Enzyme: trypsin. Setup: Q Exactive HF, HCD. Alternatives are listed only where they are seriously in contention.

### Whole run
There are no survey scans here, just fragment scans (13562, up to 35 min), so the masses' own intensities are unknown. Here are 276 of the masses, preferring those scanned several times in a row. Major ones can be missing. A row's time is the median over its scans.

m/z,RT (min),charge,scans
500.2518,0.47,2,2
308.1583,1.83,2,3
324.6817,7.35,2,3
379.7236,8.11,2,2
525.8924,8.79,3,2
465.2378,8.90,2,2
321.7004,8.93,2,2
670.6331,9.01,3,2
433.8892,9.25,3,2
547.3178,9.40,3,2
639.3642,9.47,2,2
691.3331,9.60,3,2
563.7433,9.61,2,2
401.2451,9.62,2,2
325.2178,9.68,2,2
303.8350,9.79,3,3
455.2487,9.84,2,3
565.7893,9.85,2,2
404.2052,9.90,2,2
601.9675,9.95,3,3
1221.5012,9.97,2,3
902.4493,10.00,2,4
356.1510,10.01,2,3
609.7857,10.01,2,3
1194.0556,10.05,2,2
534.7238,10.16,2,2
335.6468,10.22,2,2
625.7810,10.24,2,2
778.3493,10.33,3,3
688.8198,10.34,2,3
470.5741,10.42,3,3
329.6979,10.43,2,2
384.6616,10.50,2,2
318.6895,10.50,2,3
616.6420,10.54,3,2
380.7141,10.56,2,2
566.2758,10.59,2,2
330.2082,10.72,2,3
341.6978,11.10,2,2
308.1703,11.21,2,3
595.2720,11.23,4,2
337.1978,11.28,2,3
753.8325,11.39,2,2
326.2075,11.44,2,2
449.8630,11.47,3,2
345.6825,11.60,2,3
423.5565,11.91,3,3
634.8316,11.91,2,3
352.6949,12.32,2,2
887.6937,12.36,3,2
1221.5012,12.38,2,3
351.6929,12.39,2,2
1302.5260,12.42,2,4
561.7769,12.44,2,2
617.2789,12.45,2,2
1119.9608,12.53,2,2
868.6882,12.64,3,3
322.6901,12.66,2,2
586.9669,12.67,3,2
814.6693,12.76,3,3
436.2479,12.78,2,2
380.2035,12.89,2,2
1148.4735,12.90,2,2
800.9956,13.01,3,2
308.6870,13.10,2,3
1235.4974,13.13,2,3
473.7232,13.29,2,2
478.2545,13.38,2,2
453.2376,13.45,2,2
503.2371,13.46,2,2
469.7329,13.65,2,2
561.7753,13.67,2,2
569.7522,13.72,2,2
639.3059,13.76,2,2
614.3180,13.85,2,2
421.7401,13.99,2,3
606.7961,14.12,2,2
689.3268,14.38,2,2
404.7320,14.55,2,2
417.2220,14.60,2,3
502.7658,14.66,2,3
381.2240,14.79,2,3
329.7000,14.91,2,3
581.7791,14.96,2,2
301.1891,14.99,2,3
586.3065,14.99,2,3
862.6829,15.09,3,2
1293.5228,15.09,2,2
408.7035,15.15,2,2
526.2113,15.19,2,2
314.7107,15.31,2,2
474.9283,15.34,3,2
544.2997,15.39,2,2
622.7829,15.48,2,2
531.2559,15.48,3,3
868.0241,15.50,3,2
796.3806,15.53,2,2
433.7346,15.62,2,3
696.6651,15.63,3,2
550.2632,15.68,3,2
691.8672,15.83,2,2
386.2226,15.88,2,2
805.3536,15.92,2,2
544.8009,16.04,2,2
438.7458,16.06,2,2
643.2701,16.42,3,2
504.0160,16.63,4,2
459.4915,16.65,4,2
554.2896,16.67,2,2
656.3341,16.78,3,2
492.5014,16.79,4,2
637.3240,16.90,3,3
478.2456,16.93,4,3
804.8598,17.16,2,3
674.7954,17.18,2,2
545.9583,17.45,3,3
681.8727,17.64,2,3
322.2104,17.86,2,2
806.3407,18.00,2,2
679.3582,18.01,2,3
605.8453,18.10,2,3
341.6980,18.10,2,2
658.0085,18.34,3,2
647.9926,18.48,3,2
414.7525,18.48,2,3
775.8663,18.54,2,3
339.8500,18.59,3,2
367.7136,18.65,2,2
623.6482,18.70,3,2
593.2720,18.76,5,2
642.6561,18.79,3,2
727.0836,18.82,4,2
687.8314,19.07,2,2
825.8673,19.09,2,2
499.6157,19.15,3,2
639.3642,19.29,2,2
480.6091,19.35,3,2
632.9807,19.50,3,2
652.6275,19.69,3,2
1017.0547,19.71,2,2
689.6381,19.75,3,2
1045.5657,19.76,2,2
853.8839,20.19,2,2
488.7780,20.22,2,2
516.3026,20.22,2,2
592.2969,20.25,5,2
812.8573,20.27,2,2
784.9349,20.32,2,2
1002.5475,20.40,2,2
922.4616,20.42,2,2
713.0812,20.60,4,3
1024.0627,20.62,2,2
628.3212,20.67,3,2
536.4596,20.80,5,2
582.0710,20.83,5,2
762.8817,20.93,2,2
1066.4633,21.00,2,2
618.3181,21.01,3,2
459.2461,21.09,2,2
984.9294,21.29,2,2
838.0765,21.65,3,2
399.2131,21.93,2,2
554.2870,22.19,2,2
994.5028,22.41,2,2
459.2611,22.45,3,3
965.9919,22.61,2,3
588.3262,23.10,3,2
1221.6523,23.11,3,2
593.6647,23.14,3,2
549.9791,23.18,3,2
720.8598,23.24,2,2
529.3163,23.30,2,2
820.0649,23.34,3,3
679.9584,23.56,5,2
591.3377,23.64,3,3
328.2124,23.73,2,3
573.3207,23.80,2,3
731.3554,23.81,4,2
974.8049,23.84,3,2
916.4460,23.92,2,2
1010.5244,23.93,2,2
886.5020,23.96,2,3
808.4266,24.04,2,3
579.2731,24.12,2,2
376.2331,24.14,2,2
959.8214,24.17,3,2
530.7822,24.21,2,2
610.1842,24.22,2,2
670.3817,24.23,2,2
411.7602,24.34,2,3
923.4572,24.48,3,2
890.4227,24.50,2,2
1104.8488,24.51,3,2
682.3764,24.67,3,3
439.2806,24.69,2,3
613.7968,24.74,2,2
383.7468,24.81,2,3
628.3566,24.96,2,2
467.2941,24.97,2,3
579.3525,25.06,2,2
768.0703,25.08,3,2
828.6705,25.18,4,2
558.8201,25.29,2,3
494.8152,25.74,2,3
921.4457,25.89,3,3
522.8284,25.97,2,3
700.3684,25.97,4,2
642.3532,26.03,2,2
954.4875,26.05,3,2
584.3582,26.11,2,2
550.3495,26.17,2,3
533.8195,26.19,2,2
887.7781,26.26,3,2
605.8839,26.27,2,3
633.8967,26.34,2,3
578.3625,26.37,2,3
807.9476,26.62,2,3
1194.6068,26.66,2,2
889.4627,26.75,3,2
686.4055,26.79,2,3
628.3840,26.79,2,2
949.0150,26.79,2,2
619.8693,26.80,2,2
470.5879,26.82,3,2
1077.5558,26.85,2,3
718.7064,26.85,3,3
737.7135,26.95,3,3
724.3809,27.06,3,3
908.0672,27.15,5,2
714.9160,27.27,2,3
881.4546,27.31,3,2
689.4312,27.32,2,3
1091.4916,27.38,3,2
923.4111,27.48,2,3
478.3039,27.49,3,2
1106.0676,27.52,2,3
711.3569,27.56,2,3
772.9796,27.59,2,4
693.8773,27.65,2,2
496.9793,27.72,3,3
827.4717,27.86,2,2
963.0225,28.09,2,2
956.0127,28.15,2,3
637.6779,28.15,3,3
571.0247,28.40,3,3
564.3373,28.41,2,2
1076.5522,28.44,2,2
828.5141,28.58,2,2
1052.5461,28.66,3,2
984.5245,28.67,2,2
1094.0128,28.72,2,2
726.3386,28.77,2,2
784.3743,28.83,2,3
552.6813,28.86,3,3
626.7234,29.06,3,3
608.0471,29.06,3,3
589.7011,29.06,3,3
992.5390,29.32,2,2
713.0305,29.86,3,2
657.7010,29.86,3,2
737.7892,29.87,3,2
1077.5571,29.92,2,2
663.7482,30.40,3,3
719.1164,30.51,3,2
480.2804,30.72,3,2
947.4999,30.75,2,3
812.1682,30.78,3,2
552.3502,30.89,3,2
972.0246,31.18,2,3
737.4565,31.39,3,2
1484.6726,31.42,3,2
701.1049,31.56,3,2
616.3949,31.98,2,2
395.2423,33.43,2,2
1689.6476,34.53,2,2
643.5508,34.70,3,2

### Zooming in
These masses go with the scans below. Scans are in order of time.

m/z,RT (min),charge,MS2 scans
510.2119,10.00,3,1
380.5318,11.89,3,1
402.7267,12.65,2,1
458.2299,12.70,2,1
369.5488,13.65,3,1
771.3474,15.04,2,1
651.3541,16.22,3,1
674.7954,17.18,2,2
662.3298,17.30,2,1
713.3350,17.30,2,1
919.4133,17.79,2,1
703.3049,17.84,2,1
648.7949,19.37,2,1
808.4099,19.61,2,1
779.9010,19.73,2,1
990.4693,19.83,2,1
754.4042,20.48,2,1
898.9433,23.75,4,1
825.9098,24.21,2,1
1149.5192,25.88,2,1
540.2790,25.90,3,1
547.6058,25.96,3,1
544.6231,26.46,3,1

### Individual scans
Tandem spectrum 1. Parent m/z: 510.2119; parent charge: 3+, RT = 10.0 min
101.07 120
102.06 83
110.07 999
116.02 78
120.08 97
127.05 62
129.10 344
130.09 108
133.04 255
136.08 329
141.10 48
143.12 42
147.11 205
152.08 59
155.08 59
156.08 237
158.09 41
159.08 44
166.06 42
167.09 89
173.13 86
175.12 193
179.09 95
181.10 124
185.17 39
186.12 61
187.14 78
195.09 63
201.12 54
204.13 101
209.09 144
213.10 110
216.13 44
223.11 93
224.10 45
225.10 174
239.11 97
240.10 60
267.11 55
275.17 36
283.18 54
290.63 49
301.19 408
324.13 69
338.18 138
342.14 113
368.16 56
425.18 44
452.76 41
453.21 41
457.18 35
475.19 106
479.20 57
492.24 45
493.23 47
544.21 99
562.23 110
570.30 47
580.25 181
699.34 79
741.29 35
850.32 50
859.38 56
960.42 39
ID: HSSYSC(+57.02)QVTHEGH
Reliability: 0.99
Lower-ranked matches: none in contention
Peak identities:
156.08 → y1
213.10 → y2
342.14 → y3
479.20 → y4
240.10 → y4++
580.25 → y5
290.63 → y5++
225.10 → b2
475.19 → b4
562.23 → b5
850.32 → b7
195.09 → y2-H2O
324.13 → y3-H2O
457.18 → b4-H2O
544.21 → b5-H2O
338.18 → internal VTH
368.16 → internal THE
425.18 → internal THEG
101.07 → immonium Q
102.06 → immonium E
110.07 → immonium H
133.04 → immonium C(cam)
136.08 → immonium Y

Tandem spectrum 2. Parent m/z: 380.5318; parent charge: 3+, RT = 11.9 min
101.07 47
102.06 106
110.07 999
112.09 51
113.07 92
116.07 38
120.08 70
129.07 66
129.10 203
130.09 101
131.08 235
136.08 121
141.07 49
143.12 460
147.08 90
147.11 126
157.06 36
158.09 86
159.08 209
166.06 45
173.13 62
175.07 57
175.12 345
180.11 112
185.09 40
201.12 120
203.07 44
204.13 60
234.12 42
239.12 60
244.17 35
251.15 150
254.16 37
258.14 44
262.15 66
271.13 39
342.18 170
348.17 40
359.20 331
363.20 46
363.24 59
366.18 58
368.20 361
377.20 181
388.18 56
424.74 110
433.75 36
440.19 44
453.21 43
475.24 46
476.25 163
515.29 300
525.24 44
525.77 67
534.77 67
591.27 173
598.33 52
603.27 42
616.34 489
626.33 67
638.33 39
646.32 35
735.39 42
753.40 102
ID: ASN(+0.98)LHTGVPSR
Reliability: 0.99
Lower-ranked matches: none in contention
Peak identities:
175.12 → y1
262.15 → y2
359.20 → y3
180.11 → y3++
515.29 → y5
616.34 → y6
753.40 → y7
377.20 → y7++
433.75 → y8++
534.77 → y10++
159.08 → b2
158.09 → y1-NH3
342.18 → y3-NH3
598.33 → y6-H2O
735.39 → y7-H2O
368.20 → y7-H2O++
424.74 → y8-H2O++
525.77 → y10-H2O++
141.07 → b2-H2O
131.08 → a2
175.07 → internal SN(+0.98)-CO
185.09 → internal PS
203.07 → internal SN(+0.98)
239.12 → internal HT
251.15 → internal LH
258.14 → internal TGV
366.18 → internal N(+0.98)LH
453.21 → internal SN(+0.98)LH
110.07 → immonium H
112.09 → immonium R-NH3

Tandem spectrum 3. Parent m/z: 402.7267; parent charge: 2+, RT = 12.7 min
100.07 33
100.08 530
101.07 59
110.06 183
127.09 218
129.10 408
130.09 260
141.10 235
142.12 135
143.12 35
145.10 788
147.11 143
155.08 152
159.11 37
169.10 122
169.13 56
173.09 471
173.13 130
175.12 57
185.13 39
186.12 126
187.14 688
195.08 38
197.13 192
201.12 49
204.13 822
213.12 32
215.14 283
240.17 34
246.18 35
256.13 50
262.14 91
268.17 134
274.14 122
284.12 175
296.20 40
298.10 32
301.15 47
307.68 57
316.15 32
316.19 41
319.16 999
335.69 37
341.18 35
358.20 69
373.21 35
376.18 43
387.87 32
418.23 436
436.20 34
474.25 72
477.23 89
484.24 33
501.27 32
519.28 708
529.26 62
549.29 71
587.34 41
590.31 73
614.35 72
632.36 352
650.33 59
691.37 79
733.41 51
ID: ATLTVD(+57.02)K
Reliability: 0.75
Lower-ranked matches: anything else (0.25)
Peak identities:
147.11 → y1
319.16 → y2
418.23 → y3
519.28 → y4
632.36 → y5
733.41 → y6
173.09 → b2
129.10 → y1-H2O
130.09 → y1-NH3
301.15 → y2-H2O
501.27 → y4-H2O
614.35 → y5-H2O
307.68 → y5-H2O++
358.20 → y6-H2O++
155.08 → b2-H2O
268.17 → b3-H2O
145.10 → a2
173.13 → internal TV-CO
187.14 → internal TL-CO
197.13 → internal TL-H2O
201.12 → internal TV
215.14 → internal TL
316.19 → internal TLT

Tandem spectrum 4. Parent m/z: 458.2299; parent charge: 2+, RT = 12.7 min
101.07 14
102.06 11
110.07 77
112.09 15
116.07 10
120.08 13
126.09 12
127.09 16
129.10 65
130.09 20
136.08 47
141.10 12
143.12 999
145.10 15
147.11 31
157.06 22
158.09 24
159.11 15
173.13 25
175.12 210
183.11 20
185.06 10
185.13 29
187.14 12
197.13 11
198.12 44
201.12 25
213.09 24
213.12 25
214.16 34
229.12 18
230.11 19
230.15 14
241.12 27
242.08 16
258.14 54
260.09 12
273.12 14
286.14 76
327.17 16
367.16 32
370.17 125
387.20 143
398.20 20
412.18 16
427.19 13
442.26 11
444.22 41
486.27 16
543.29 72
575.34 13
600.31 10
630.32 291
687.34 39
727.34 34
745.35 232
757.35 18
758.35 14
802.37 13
ID: (+57.02)-LDSGVPDR
Reliability: 0.75
Lower-ranked matches: anything else (0.25)
Peak identities:
175.12 → y1
387.20 → y3
486.27 → y4
543.29 → y5
630.32 → y6
745.35 → y7
286.14 → b2
158.09 → y1-NH3
273.12 → y2-NH3
370.17 → y3-NH3
727.34 → y7-H2O
412.18 → b4-H2O
143.12 → a1
258.14 → a2
197.13 → internal VP
213.09 → internal PD
242.08 → internal DSG-H2O
260.09 → internal DSG
112.09 → immonium R-NH3

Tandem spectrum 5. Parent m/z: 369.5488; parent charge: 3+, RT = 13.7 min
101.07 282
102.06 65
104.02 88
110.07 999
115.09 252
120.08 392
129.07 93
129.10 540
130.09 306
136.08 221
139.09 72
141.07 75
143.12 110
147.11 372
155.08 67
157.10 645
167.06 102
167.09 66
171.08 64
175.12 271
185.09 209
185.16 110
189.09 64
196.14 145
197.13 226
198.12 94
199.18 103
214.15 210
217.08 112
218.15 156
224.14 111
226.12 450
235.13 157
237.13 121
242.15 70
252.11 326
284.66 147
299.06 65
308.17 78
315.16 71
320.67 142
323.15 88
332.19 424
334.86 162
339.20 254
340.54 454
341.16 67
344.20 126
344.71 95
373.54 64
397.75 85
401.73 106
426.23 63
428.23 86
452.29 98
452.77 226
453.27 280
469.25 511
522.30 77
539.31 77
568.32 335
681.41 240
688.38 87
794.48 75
ID: SPQLLVHNAK
Reliability: 0.75
Lower-ranked matches: anything else (0.25)
Peak identities:
147.11 → y1
218.15 → y2
332.19 → y3
469.25 → y4
235.13 → y4++
568.32 → y5
284.66 → y5++
681.41 → y6
794.48 → y7
397.75 → y7++
340.54 → y9+++
185.09 → b2
426.23 → b4
129.10 → y1-H2O
130.09 → y1-NH3
315.16 → y3-NH3
453.27 → y8-NH3++
157.10 → a2
198.12 → internal PQ-CO
214.15 → internal QL-CO
226.12 → internal PQ
237.13 → internal VH
242.15 → internal QL
252.11 → internal HN
323.15 → internal HNA
339.20 → internal PQL
452.29 → internal PQLL
101.07 → immonium Q
110.07 → immonium H

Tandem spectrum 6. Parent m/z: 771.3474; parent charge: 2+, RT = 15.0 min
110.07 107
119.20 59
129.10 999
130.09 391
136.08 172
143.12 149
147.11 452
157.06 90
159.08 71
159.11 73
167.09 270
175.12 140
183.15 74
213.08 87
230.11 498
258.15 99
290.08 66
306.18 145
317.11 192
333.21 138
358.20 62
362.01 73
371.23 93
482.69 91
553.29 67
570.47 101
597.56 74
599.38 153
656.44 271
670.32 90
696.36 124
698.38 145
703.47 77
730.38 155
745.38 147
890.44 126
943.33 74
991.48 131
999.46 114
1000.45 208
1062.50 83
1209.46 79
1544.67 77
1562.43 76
ID: SDNYATH(+57.02)YAESVK
Reliability: 0.75
Lower-ranked matches: anything else (0.25)
Peak identities:
147.11 → y1
333.21 → y3
696.36 → y6
890.44 → y7
991.48 → y8
1062.50 → y9
670.32 → y11++
317.11 → b3
1209.46 → b10
129.10 → y1-H2O
130.09 → y1-NH3
110.07 → immonium H
136.08 → immonium Y

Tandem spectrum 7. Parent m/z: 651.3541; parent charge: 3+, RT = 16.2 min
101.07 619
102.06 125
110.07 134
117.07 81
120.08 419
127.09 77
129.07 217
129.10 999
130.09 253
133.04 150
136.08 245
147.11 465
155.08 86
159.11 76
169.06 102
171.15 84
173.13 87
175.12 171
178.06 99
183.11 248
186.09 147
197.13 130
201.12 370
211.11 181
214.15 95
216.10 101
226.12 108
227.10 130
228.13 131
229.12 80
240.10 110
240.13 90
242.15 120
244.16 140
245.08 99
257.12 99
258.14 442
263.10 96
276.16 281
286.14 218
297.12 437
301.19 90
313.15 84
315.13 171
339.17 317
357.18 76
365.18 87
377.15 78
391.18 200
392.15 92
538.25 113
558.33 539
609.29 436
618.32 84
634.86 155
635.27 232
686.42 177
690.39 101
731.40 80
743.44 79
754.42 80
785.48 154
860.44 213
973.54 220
ID: EVQLQQSGPELGKPGASVK
Reliability: 0.40
Lower-ranked matches: anything else (0.60)
Peak identities:
147.11 → y1
558.33 → y6
686.42 → y7
743.44 → y8
229.12 → b2
357.18 → b3
129.10 → y1-H2O
130.09 → y1-NH3
211.11 → b2-H2O
339.17 → b3-H2O
102.06 → a1
201.12 → a2
216.10 → internal GAS
226.12 → internal PGA
240.13 → internal ASV-H2O
258.14 → internal ASV
313.15 → internal PGAS
101.07 → immonium Q

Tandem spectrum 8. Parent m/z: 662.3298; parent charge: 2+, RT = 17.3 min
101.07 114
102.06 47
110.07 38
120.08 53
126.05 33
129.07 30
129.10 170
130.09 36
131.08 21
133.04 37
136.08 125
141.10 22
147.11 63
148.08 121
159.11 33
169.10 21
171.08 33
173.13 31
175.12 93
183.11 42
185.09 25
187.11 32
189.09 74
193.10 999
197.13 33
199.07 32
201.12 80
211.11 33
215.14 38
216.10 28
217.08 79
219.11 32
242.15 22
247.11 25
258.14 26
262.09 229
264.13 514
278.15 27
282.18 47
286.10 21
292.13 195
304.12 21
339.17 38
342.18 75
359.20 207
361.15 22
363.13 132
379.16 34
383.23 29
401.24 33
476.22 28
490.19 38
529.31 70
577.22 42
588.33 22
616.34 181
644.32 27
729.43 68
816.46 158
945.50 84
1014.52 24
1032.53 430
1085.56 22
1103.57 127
ID: (+57.02)-YASESISGIPSR
Reliability: 0.75
Lower-ranked matches: anything else (0.25)
Peak identities:
175.12 → y1
359.20 → y3
529.31 → y5
616.34 → y6
729.43 → y7
816.46 → y8
945.50 → y9
1032.53 → y10
1103.57 → y11
292.13 → b2
379.16 → b3
342.18 → y3-NH3
1014.52 → y10-H2O
1085.56 → y11-H2O
361.15 → b3-H2O
490.19 → b4-H2O
577.22 → b5-H2O
193.10 → a1
264.13 → a2
173.13 → internal SI-CO
183.11 → internal SI-H2O
185.09 → internal PS
189.09 → internal SE-CO
199.07 → internal SE-H2O
201.12 → internal SI
217.08 → internal SE
258.14 → internal ISG
286.10 → internal SES-H2O
304.12 → internal SES
102.06 → immonium E
136.08 → immonium Y

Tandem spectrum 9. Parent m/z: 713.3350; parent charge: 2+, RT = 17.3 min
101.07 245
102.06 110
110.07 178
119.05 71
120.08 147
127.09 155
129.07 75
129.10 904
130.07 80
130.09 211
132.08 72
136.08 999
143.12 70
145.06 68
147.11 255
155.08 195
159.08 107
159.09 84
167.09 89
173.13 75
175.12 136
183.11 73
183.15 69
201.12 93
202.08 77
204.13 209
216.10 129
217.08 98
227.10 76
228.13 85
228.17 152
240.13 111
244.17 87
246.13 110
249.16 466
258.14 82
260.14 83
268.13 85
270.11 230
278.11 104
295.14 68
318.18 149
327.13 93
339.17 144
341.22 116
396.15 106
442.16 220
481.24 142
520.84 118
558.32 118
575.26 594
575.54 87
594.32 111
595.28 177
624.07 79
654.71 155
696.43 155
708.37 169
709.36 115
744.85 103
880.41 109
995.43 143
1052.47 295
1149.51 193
ID: IYPGDGDLNYNGK
Reliability: 0.75
Lower-ranked matches: anything else (0.25)
Peak identities:
147.11 → y1
204.13 → y2
318.18 → y3
481.24 → y4
595.28 → y5
708.37 → y6
880.41 → y8
995.43 → y9
1052.47 → y10
1149.51 → y11
575.26 → y11++
129.10 → y1-H2O
130.09 → y1-NH3
249.16 → a2
270.11 → internal PGD
327.13 → internal PGDG
442.16 → internal PGDGD
136.08 → immonium Y

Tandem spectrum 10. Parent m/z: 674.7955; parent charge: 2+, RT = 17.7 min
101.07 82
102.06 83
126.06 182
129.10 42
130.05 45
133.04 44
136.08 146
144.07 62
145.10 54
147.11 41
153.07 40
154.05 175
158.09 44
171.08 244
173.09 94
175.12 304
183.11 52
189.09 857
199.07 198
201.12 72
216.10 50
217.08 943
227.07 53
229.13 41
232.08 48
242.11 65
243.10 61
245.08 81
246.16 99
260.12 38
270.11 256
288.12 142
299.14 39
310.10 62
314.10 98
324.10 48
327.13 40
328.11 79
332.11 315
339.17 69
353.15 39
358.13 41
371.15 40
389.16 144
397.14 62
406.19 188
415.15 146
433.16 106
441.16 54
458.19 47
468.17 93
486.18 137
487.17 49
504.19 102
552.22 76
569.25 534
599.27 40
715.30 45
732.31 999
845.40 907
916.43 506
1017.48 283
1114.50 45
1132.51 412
ID: SEDTALYYC(+57.02)AR
Reliability: 0.50
Lower-ranked matches: SEDTAIYYC(+57.02)AR (0.50)
Peak identities, taking the likeliest candidate:
175.12 → y1
246.16 → y2
406.19 → y3
569.25 → y4
732.31 → y5
845.40 → y6
916.43 → y7
1017.48 → y8
1132.51 → y9
217.08 → b2
332.11 → b3
433.16 → b4
504.19 → b5
158.09 → y1-NH3
229.13 → y2-NH3
389.16 → y3-NH3
552.22 → y4-NH3
1114.50 → y9-H2O
199.07 → b2-H2O
314.10 → b3-H2O
415.15 → b4-H2O
486.18 → b5-H2O
599.27 → b6-H2O
189.09 → a2
145.10 → internal TA-CO
173.09 → internal TA
227.07 → internal ED-H2O
232.08 → internal C(+57.02)A
245.08 → internal ED
270.11 → internal DTA-H2O
288.12 → internal DTA
299.14 → internal YY-CO
324.10 → internal YC(+57.02)
327.13 → internal YY
102.06 → immonium E
133.04 → immonium C(cam)
136.08 → immonium Y

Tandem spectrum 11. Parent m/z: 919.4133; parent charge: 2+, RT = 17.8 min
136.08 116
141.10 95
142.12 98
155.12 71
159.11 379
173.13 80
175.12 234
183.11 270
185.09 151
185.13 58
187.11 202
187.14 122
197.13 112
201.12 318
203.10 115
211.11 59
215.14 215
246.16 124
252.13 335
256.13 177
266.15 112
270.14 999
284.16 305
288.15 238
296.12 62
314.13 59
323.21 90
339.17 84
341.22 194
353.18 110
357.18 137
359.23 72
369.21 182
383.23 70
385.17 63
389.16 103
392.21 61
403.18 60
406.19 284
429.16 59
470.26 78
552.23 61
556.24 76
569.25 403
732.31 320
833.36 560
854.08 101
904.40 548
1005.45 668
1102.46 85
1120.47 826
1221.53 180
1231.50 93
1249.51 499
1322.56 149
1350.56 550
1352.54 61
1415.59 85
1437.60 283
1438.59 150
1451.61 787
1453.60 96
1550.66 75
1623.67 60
ID: LSSVTTEDTATYYC(+57.02)AR
Reliability: 0.99
Lower-ranked matches: none in contention
Peak identities:
175.12 → y1
246.16 → y2
406.19 → y3
569.25 → y4
732.31 → y5
833.36 → y6
904.40 → y7
1005.45 → y8
1120.47 → y9
1249.51 → y10
1350.56 → y11
1451.61 → y12
201.12 → b2
288.15 → b3
389.16 → y3-NH3
552.23 → y4-NH3
1102.46 → y9-H2O
1231.50 → y10-H2O
183.11 → b2-H2O
270.14 → b3-H2O
369.21 → b4-H2O
470.26 → b5-H2O
173.13 → a2
159.11 → internal SV-CO
185.09 → internal TT-H2O
187.11 → internal SV
203.10 → internal TT
136.08 → immonium Y

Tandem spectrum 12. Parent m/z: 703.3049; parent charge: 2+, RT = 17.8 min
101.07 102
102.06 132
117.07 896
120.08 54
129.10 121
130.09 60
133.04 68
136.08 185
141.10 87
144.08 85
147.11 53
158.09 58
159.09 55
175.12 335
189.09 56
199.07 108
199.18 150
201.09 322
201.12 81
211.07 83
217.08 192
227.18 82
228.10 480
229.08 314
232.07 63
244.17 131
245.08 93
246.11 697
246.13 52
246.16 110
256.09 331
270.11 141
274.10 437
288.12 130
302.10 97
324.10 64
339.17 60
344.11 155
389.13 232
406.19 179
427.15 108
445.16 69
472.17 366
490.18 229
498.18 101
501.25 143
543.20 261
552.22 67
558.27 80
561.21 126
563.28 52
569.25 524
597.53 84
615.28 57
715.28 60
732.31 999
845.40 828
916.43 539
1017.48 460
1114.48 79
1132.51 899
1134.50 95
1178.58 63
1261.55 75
ID: (+57.02)-SEDTAIYYC(+57.02)AR
Reliability: 0.70
Lower-ranked matches: (+57.02)-SEDTALYYC(+57.02)AR (0.15)
Peak identities, taking the likeliest candidate:
175.12 → y1
246.16 → y2
406.19 → y3
569.25 → y4
732.31 → y5
845.40 → y6
916.43 → y7
1017.48 → y8
1132.51 → y9
1261.55 → y10
274.10 → b2
389.13 → b3
490.18 → b4
561.21 → b5
158.09 → y1-NH3
552.22 → y4-NH3
715.28 → y5-NH3
256.09 → b2-H2O
472.17 → b4-H2O
543.20 → b5-H2O
117.07 → a1
246.11 → a2
189.09 → internal DT-CO
199.07 → internal DT-H2O
217.08 → internal DT
232.07 → internal C(+57.02)A
245.08 → internal ED
270.11 → internal DTA-H2O
288.12 → internal DTA
324.10 → internal YC(+57.02)
102.06 → immonium E
133.04 → immonium C(cam)
136.08 → immonium Y

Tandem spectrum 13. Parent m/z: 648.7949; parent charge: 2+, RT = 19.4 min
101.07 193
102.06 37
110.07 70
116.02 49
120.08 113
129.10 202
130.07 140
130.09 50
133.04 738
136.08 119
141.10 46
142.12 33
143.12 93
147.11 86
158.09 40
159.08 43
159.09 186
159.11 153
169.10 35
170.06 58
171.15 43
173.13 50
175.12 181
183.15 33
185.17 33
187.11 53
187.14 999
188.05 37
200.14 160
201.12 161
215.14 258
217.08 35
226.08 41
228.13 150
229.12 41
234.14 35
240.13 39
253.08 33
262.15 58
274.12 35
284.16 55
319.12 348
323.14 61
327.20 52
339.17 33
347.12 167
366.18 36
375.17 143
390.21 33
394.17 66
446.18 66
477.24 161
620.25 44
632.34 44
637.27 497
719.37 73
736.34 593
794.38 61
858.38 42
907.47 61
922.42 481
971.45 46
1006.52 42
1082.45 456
ID: TLC(+57.02)WVC(+57.02)SQSR
Reliability: 0.99
Lower-ranked matches: none in contention
Peak identities:
175.12 → y1
262.15 → y2
390.21 → y3
477.24 → y4
637.27 → y5
736.34 → y6
922.42 → y7
1082.45 → y8
215.14 → b2
375.17 → b3
158.09 → y1-NH3
620.25 → y5-NH3
187.14 → a2
274.12 → internal LC(+57.02)
319.12 → internal C(+57.02)W-CO
347.12 → internal C(+57.02)W
446.18 → internal C(+57.02)WV
101.07 → immonium Q
133.04 → immonium C(cam)
159.09 → immonium W

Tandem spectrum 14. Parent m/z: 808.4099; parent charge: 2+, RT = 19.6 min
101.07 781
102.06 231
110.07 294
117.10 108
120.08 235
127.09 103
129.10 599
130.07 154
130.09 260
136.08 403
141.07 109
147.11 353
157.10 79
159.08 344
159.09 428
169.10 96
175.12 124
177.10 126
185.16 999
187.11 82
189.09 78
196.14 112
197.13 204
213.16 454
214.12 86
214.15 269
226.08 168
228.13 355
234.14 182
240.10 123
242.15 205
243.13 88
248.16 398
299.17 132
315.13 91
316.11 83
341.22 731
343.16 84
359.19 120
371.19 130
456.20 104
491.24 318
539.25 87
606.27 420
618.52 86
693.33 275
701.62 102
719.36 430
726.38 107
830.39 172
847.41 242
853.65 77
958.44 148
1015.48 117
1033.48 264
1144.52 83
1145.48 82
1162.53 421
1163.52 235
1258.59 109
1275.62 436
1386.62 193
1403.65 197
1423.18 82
ID: IVQLEE(+57.02)QLDNETK
Reliability: 0.70
Lower-ranked matches: anything else (0.30)
Peak identities:
147.11 → y1
248.16 → y2
491.24 → y4
606.27 → y5
719.36 → y6
847.41 → y7
1033.48 → y8
1162.53 → y9
1275.62 → y10
1403.65 → y11
213.16 → b2
341.22 → b3
129.10 → y1-H2O
130.09 → y1-NH3
359.19 → y3-H2O
830.39 → y7-NH3
1144.52 → y9-H2O
1258.59 → y10-NH3
693.33 → y11-H2O++
185.16 → a2
214.15 → internal QL-CO
228.13 → internal VQ
242.15 → internal QL
243.13 → internal LE
315.13 → internal E(+57.02)Q
316.11 → internal EE(+57.02)
343.16 → internal LDN
371.19 → internal QLE
101.07 → immonium Q
102.06 → immonium E

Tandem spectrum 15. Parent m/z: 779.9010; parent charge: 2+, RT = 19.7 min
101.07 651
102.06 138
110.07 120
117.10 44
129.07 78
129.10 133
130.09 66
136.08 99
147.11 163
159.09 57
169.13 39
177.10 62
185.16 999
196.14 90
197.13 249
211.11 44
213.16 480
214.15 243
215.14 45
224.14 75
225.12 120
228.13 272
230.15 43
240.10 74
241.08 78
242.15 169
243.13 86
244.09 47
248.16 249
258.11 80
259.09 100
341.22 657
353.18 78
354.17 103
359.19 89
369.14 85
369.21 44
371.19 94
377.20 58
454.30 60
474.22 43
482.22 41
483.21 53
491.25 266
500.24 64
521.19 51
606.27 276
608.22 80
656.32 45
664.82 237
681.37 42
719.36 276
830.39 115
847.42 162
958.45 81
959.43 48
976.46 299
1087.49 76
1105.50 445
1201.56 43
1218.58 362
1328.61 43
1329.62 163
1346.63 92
ID: IVQLEEQLDNETK
Reliability: 0.99
Lower-ranked matches: none in contention
Peak identities:
147.11 → y1
248.16 → y2
377.20 → y3
491.25 → y4
606.27 → y5
719.36 → y6
847.42 → y7
976.46 → y8
1105.50 → y9
1218.58 → y10
1346.63 → y11
213.16 → b2
341.22 → b3
454.30 → b4
129.10 → y1-H2O
130.09 → y1-NH3
230.15 → y2-H2O
359.19 → y3-H2O
474.22 → y4-NH3
830.39 → y7-NH3
958.45 → y8-H2O
959.43 → y8-NH3
1087.49 → y9-H2O
1201.56 → y10-NH3
1329.62 → y11-NH3
664.82 → y11-H2O++
185.16 → a2
214.15 → internal QL-CO
215.14 → internal LE-CO
225.12 → internal LE-H2O
228.13 → internal VQ
240.10 → internal EQ-H2O
241.08 → internal EE-H2O
242.15 → internal QL
243.13 → internal LE
244.09 → internal NE
258.11 → internal EQ
259.09 → internal EE
353.18 → internal QLE-H2O
371.19 → internal QLE
500.24 → internal QLEE
101.07 → immonium Q
102.06 → immonium E

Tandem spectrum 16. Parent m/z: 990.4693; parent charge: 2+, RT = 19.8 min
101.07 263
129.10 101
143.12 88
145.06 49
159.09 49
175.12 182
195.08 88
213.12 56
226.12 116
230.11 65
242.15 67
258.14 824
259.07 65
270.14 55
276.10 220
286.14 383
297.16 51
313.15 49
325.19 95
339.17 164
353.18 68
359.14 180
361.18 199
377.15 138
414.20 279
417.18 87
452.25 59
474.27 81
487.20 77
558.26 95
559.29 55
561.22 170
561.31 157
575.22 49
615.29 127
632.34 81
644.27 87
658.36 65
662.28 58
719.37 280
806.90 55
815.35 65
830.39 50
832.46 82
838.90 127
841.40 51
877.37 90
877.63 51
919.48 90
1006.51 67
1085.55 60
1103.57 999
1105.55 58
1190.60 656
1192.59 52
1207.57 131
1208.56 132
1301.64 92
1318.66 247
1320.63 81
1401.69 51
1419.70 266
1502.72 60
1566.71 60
ID: (+57.02)-DIQM(+15.99)TQSPSSLSASLGER
Reliability: 0.70
Lower-ranked matches: anything else (0.30)
Peak identities:
175.12 → y1
361.18 → y3
474.27 → y4
632.34 → y6
719.37 → y7
919.48 → y9
1006.51 → y10
1103.57 → y11
1190.60 → y12
1318.66 → y13
1419.70 → y14
286.14 → b2
414.20 → b3
662.28 → b5
877.37 → b7
1085.55 → y11-H2O
1301.64 → y13-NH3
1401.69 → y14-H2O
838.90 → y16-H2O++
644.27 → b5-H2O
145.06 → a1
258.14 → a2
230.11 → internal TQ
242.15 → internal IQ
276.10 → internal QM(+15.99)
313.15 → internal QSP
359.14 → internal QM(+15.99)T-H2O
377.15 → internal QM(+15.99)T
101.07 → immonium Q

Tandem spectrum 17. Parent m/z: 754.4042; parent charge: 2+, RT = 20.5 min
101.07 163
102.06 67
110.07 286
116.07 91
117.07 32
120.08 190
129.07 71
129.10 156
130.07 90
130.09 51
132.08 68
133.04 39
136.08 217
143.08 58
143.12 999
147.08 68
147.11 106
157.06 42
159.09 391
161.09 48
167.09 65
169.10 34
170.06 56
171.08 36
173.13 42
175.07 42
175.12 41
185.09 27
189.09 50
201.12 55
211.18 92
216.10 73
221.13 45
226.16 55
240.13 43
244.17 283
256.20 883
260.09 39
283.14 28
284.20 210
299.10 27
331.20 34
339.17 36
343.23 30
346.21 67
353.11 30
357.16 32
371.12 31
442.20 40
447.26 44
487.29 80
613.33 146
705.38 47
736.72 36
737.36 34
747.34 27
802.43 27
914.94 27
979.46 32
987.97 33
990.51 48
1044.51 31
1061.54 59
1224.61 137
ID: (+57.02)-LIYATSSLDSGVPK
Reliability: 0.70
Lower-ranked matches: anything else (0.30)
Peak identities:
147.11 → y1
244.17 → y2
343.23 → y3
487.29 → y5
802.43 → y8
990.51 → y10
1061.54 → y11
1224.61 → y12
284.20 → b2
447.26 → b3
129.10 → y1-H2O
130.09 → y1-NH3
226.16 → y2-H2O
1044.51 → y11-NH3
143.12 → a1
256.20 → a2
147.08 → internal SS-CO
157.06 → internal SS-H2O
161.09 → internal TS-CO
171.08 → internal TS-H2O
173.13 → internal SL-CO
175.07 → internal SS
189.09 → internal TS
201.12 → internal SL
260.09 → internal DSG
136.08 → immonium Y

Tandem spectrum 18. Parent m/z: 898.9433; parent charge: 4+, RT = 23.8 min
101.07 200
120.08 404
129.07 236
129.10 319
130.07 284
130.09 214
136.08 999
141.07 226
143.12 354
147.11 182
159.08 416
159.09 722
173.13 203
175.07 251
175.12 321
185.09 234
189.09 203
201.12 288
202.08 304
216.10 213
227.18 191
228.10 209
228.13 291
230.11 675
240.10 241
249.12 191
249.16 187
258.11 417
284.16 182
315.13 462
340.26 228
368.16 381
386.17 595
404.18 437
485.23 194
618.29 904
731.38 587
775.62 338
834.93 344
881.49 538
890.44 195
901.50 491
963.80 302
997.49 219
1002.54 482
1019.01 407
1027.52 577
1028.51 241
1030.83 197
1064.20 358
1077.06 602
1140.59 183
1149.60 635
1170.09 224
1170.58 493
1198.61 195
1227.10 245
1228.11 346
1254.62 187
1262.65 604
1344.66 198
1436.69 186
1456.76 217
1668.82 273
ID: SSTGAVTTSNYANWVQEKPDH(+57.02)LFTGLIGGTNNR
Reliability: 0.70
Lower-ranked matches: anything else (0.30)
Peak identities:
175.12 → y1
618.29 → y6
731.38 → y7
901.50 → y9
1002.54 → y10
1149.60 → y11
1456.76 → y13
1668.82 → y15
834.93 → y15++
1027.52 → y18++
1077.06 → y19++
1170.09 → y20++
1227.10 → y21++
1262.65 → y22++
1030.83 → y27+++
175.07 → b2
404.18 → b5
1064.20 → b30+++
1019.01 → y18-NH3++
258.11 → b3-H2O
315.13 → b4-H2O
386.17 → b5-H2O
485.23 → b6-H2O
129.07 → internal GA
141.07 → internal TG-H2O
159.08 → internal TG
173.13 → internal VT-CO
189.09 → internal ST
201.12 → internal VT
202.08 → internal SN
216.10 → internal TN
227.18 → internal LI
228.13 → internal VQ
230.11 → internal TGA
249.12 → internal FT
101.07 → immonium Q
120.08 → immonium F
136.08 → immonium Y
159.09 → immonium W

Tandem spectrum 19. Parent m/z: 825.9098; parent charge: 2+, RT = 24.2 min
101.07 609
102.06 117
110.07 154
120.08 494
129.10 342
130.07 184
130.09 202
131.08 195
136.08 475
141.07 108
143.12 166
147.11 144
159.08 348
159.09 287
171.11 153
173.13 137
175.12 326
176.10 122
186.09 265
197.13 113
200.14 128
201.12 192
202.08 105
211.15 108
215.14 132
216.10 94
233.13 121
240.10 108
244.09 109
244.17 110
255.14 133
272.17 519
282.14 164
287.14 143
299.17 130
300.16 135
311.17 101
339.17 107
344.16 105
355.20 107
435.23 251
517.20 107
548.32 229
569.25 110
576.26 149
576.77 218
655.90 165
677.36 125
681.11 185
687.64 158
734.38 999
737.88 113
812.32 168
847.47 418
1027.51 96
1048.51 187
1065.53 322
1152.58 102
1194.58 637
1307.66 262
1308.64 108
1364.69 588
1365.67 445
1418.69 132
ID: TGQGLEW(+31.99)IGEIYPR
Reliability: 0.90
Lower-ranked matches: none in contention
Peak identities:
175.12 → y1
272.17 → y2
435.23 → y3
548.32 → y4
677.36 → y5
734.38 → y6
847.47 → y7
1065.53 → y8
1194.58 → y9
1307.66 → y10
1364.69 → y11
159.08 → b2
287.14 → b3
344.16 → b4
255.14 → y2-NH3
1048.51 → y8-NH3
141.07 → b2-H2O
569.25 → b6-NH3
131.08 → a2
143.12 → internal GL-CO
171.11 → internal GL
186.09 → internal GQ
282.14 → internal GLE-H2O
299.17 → internal QGL
300.16 → internal GLE
101.07 → immonium Q
102.06 → immonium E
136.08 → immonium Y
159.09 → immonium W

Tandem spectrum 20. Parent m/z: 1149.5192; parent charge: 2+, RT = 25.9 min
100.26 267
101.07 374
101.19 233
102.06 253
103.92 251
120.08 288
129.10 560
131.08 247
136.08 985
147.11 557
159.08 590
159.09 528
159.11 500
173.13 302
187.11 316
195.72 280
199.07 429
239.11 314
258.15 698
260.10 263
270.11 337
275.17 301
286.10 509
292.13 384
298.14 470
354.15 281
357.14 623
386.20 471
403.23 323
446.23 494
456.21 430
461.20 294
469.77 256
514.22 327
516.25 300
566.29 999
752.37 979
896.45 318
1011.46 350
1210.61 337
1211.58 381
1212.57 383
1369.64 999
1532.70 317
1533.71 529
ID: ASESVEYYGTSLMQWYQQK
Reliability: 0.99
Lower-ranked matches: none in contention
Peak identities:
147.11 → y1
275.17 → y2
403.23 → y3
566.29 → y4
752.37 → y5
1011.46 → y7
1211.58 → y9
1369.64 → y11
1532.70 → y12
159.08 → b2
129.10 → y1-H2O
258.15 → y2-NH3
386.20 → y3-NH3
270.11 → b3-H2O
357.14 → b4-H2O
456.21 → b5-H2O
131.08 → a2
159.11 → internal SV-CO
187.11 → internal SV
260.10 → internal MQ
292.13 → internal YQ
101.07 → immonium Q
102.06 → immonium E
136.08 → immonium Y
159.09 → immonium W
1533.71 → y12 isotope

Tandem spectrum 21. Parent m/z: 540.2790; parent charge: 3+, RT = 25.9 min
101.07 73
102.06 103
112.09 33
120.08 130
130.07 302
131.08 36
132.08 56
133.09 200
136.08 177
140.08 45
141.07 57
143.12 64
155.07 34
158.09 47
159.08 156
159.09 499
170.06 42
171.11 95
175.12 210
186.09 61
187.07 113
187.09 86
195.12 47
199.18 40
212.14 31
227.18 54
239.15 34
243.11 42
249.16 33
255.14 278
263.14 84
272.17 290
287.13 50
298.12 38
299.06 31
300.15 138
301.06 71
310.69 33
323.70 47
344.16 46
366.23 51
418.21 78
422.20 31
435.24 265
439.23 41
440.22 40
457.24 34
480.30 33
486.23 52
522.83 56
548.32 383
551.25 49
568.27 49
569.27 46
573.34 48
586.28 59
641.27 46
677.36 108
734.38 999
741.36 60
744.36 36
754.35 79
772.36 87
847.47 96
Compared with scan 19, the neutral mass is about 31.99 Da lighter. The peaks in common include that scan's b4, y1, y2, y3, y4, y5, y6 and y7.
ID: TGQGLEWIGEIYPR
Reliability: 0.99
Lower-ranked matches: none in contention
Peak identities:
175.12 → y1
272.17 → y2
435.24 → y3
548.32 → y4
677.36 → y5
734.38 → y6
847.47 → y7
159.08 → b2
287.13 → b3
344.16 → b4
457.24 → b5
586.28 → b6
772.36 → b7
158.09 → y1-NH3
255.14 → y2-NH3
418.21 → y3-NH3
141.07 → b2-H2O
439.23 → b5-H2O
568.27 → b6-H2O
754.35 → b7-H2O
131.08 → a2
744.36 → a7
143.12 → internal GL-CO
171.11 → internal GL
186.09 → internal GQ
187.07 → internal GE
243.11 → internal GQG
300.15 → internal GLE
486.23 → internal GLEW
101.07 → immonium Q
102.06 → immonium E
112.09 → immonium R-NH3
136.08 → immonium Y
159.09 → immonium W

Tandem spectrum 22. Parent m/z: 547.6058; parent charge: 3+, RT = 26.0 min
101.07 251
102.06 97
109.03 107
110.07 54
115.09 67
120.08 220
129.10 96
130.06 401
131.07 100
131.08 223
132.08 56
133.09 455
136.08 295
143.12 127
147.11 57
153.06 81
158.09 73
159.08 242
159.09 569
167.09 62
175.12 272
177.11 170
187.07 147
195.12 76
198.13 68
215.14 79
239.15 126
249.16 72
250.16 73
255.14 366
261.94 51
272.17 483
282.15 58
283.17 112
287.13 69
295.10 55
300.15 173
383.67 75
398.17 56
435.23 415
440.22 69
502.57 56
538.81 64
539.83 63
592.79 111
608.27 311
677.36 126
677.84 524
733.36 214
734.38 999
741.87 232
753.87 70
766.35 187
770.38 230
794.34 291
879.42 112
Against scan 21, this peptide measures about 21.98 Da heavier. The peaks in common include scan 21's b2, b3, y1, y2, y3, y5 and y6. Moved by the same mass: that scan's b6 to 608.27, b7 to 794.34.
ID: TGQGLEWIGEIYPR and a sodium ion in place of a proton (+21.982 Da), position not fixed by the fragments
Reliability: 0.90
Lower-ranked matches: none in contention
Peak identities:
175.12 → y1
272.17 → y2
435.23 → y3
677.36 → y5
734.38 → y6
592.79 → y9++
677.84 → y11++
741.87 → y12++
770.38 → y13++
159.08 → b2
287.13 → b3
608.27 → b6
794.34 → b7
158.09 → y1-NH3
255.14 → y2-NH3
733.36 → y12-NH3++
440.22 → b5-NH3
131.08 → a2
766.35 → a7
187.07 → internal GE
282.15 → internal IGE-H2O
300.15 → internal IGE
101.07 → immonium Q
102.06 → immonium E
136.08 → immonium Y
159.09 → immonium W

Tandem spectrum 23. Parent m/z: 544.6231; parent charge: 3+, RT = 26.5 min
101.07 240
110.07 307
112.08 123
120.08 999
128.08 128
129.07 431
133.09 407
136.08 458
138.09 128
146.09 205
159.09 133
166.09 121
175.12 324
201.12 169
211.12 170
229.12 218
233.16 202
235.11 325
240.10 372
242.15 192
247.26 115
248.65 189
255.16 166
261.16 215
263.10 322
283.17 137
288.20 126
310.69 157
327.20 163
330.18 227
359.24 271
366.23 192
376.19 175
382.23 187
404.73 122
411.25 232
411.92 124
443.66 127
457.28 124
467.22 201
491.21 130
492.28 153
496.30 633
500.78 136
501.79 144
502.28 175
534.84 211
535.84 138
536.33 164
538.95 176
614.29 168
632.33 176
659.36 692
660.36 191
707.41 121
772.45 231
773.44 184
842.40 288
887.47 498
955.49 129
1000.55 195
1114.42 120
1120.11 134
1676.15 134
ID: QQIDFLDIYHALR
Reliability: 0.99
Lower-ranked matches: none in contention
Peak identities:
175.12 → y1
288.20 → y2
359.24 → y3
496.30 → y4
248.65 → y4++
659.36 → y5
330.18 → y5++
772.45 → y6
887.47 → y7
1000.55 → y8
500.78 → y8++
240.10 → b2-NH3
467.22 → b4-H2O
614.29 → b5-H2O
842.40 → b7-H2O
955.49 → b8-H2O
101.07 → a1
538.95 → parent-NH3+++
201.12 → internal ID-CO
229.12 → internal ID
233.16 → internal FL-CO
235.11 → internal DF-CO
242.15 → internal QI
261.16 → internal FL
263.10 → internal DF
376.19 → internal IDF
491.21 → internal DFLD
110.07 → immonium H
120.08 → immonium F
136.08 → immonium Y

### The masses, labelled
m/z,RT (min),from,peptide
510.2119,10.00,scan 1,HSSYSC(+57.02)QVTHEGH
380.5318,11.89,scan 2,ASN(+0.98)LHTGVPSR
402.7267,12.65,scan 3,ATLTVD(+57.02)K (uncertain)
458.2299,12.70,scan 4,(+57.02)-LDSGVPDR (uncertain)
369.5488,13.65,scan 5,SPQLLVHNAK (uncertain)
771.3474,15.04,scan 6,SDNYATH(+57.02)YAESVK (uncertain)
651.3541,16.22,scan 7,EVQLQQSGPELGKPGASVK (only a guess)
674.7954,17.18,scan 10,SEDTALYYC(+57.02)AR (I or L uncertain)
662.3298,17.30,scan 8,(+57.02)-YASESISGIPSR (uncertain)
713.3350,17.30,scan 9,IYPGDGDLNYNGK (uncertain)
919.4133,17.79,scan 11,LSSVTTEDTATYYC(+57.02)AR
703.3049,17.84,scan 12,(+57.02)-SEDTAIYYC(+57.02)AR (I or L uncertain)
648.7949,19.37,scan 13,TLC(+57.02)WVC(+57.02)SQSR
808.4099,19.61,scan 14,IVQLEE(+57.02)QLDNETK (uncertain)
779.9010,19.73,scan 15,IVQLEEQLDNETK
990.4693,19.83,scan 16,(+57.02)-DIQM(+15.99)TQSPSSLSASLGER (uncertain)
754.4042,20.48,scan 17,(+57.02)-LIYATSSLDSGVPK (uncertain)
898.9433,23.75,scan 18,SSTGAVTTSNYANWVQEKPDH(+57.02)LFTGLIGGTNNR (uncertain)
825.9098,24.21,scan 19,TGQGLEW(+31.99)IGEIYPR
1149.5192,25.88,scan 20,ASESVEYYGTSLMQWYQQK
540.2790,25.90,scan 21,TGQGLEWIGEIYPR
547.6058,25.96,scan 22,"TGQGLEWIGEIYPR plus a sodium ion in place of a proton (+21.982 Da), site not determined"
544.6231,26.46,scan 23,QQIDFLDIYHALR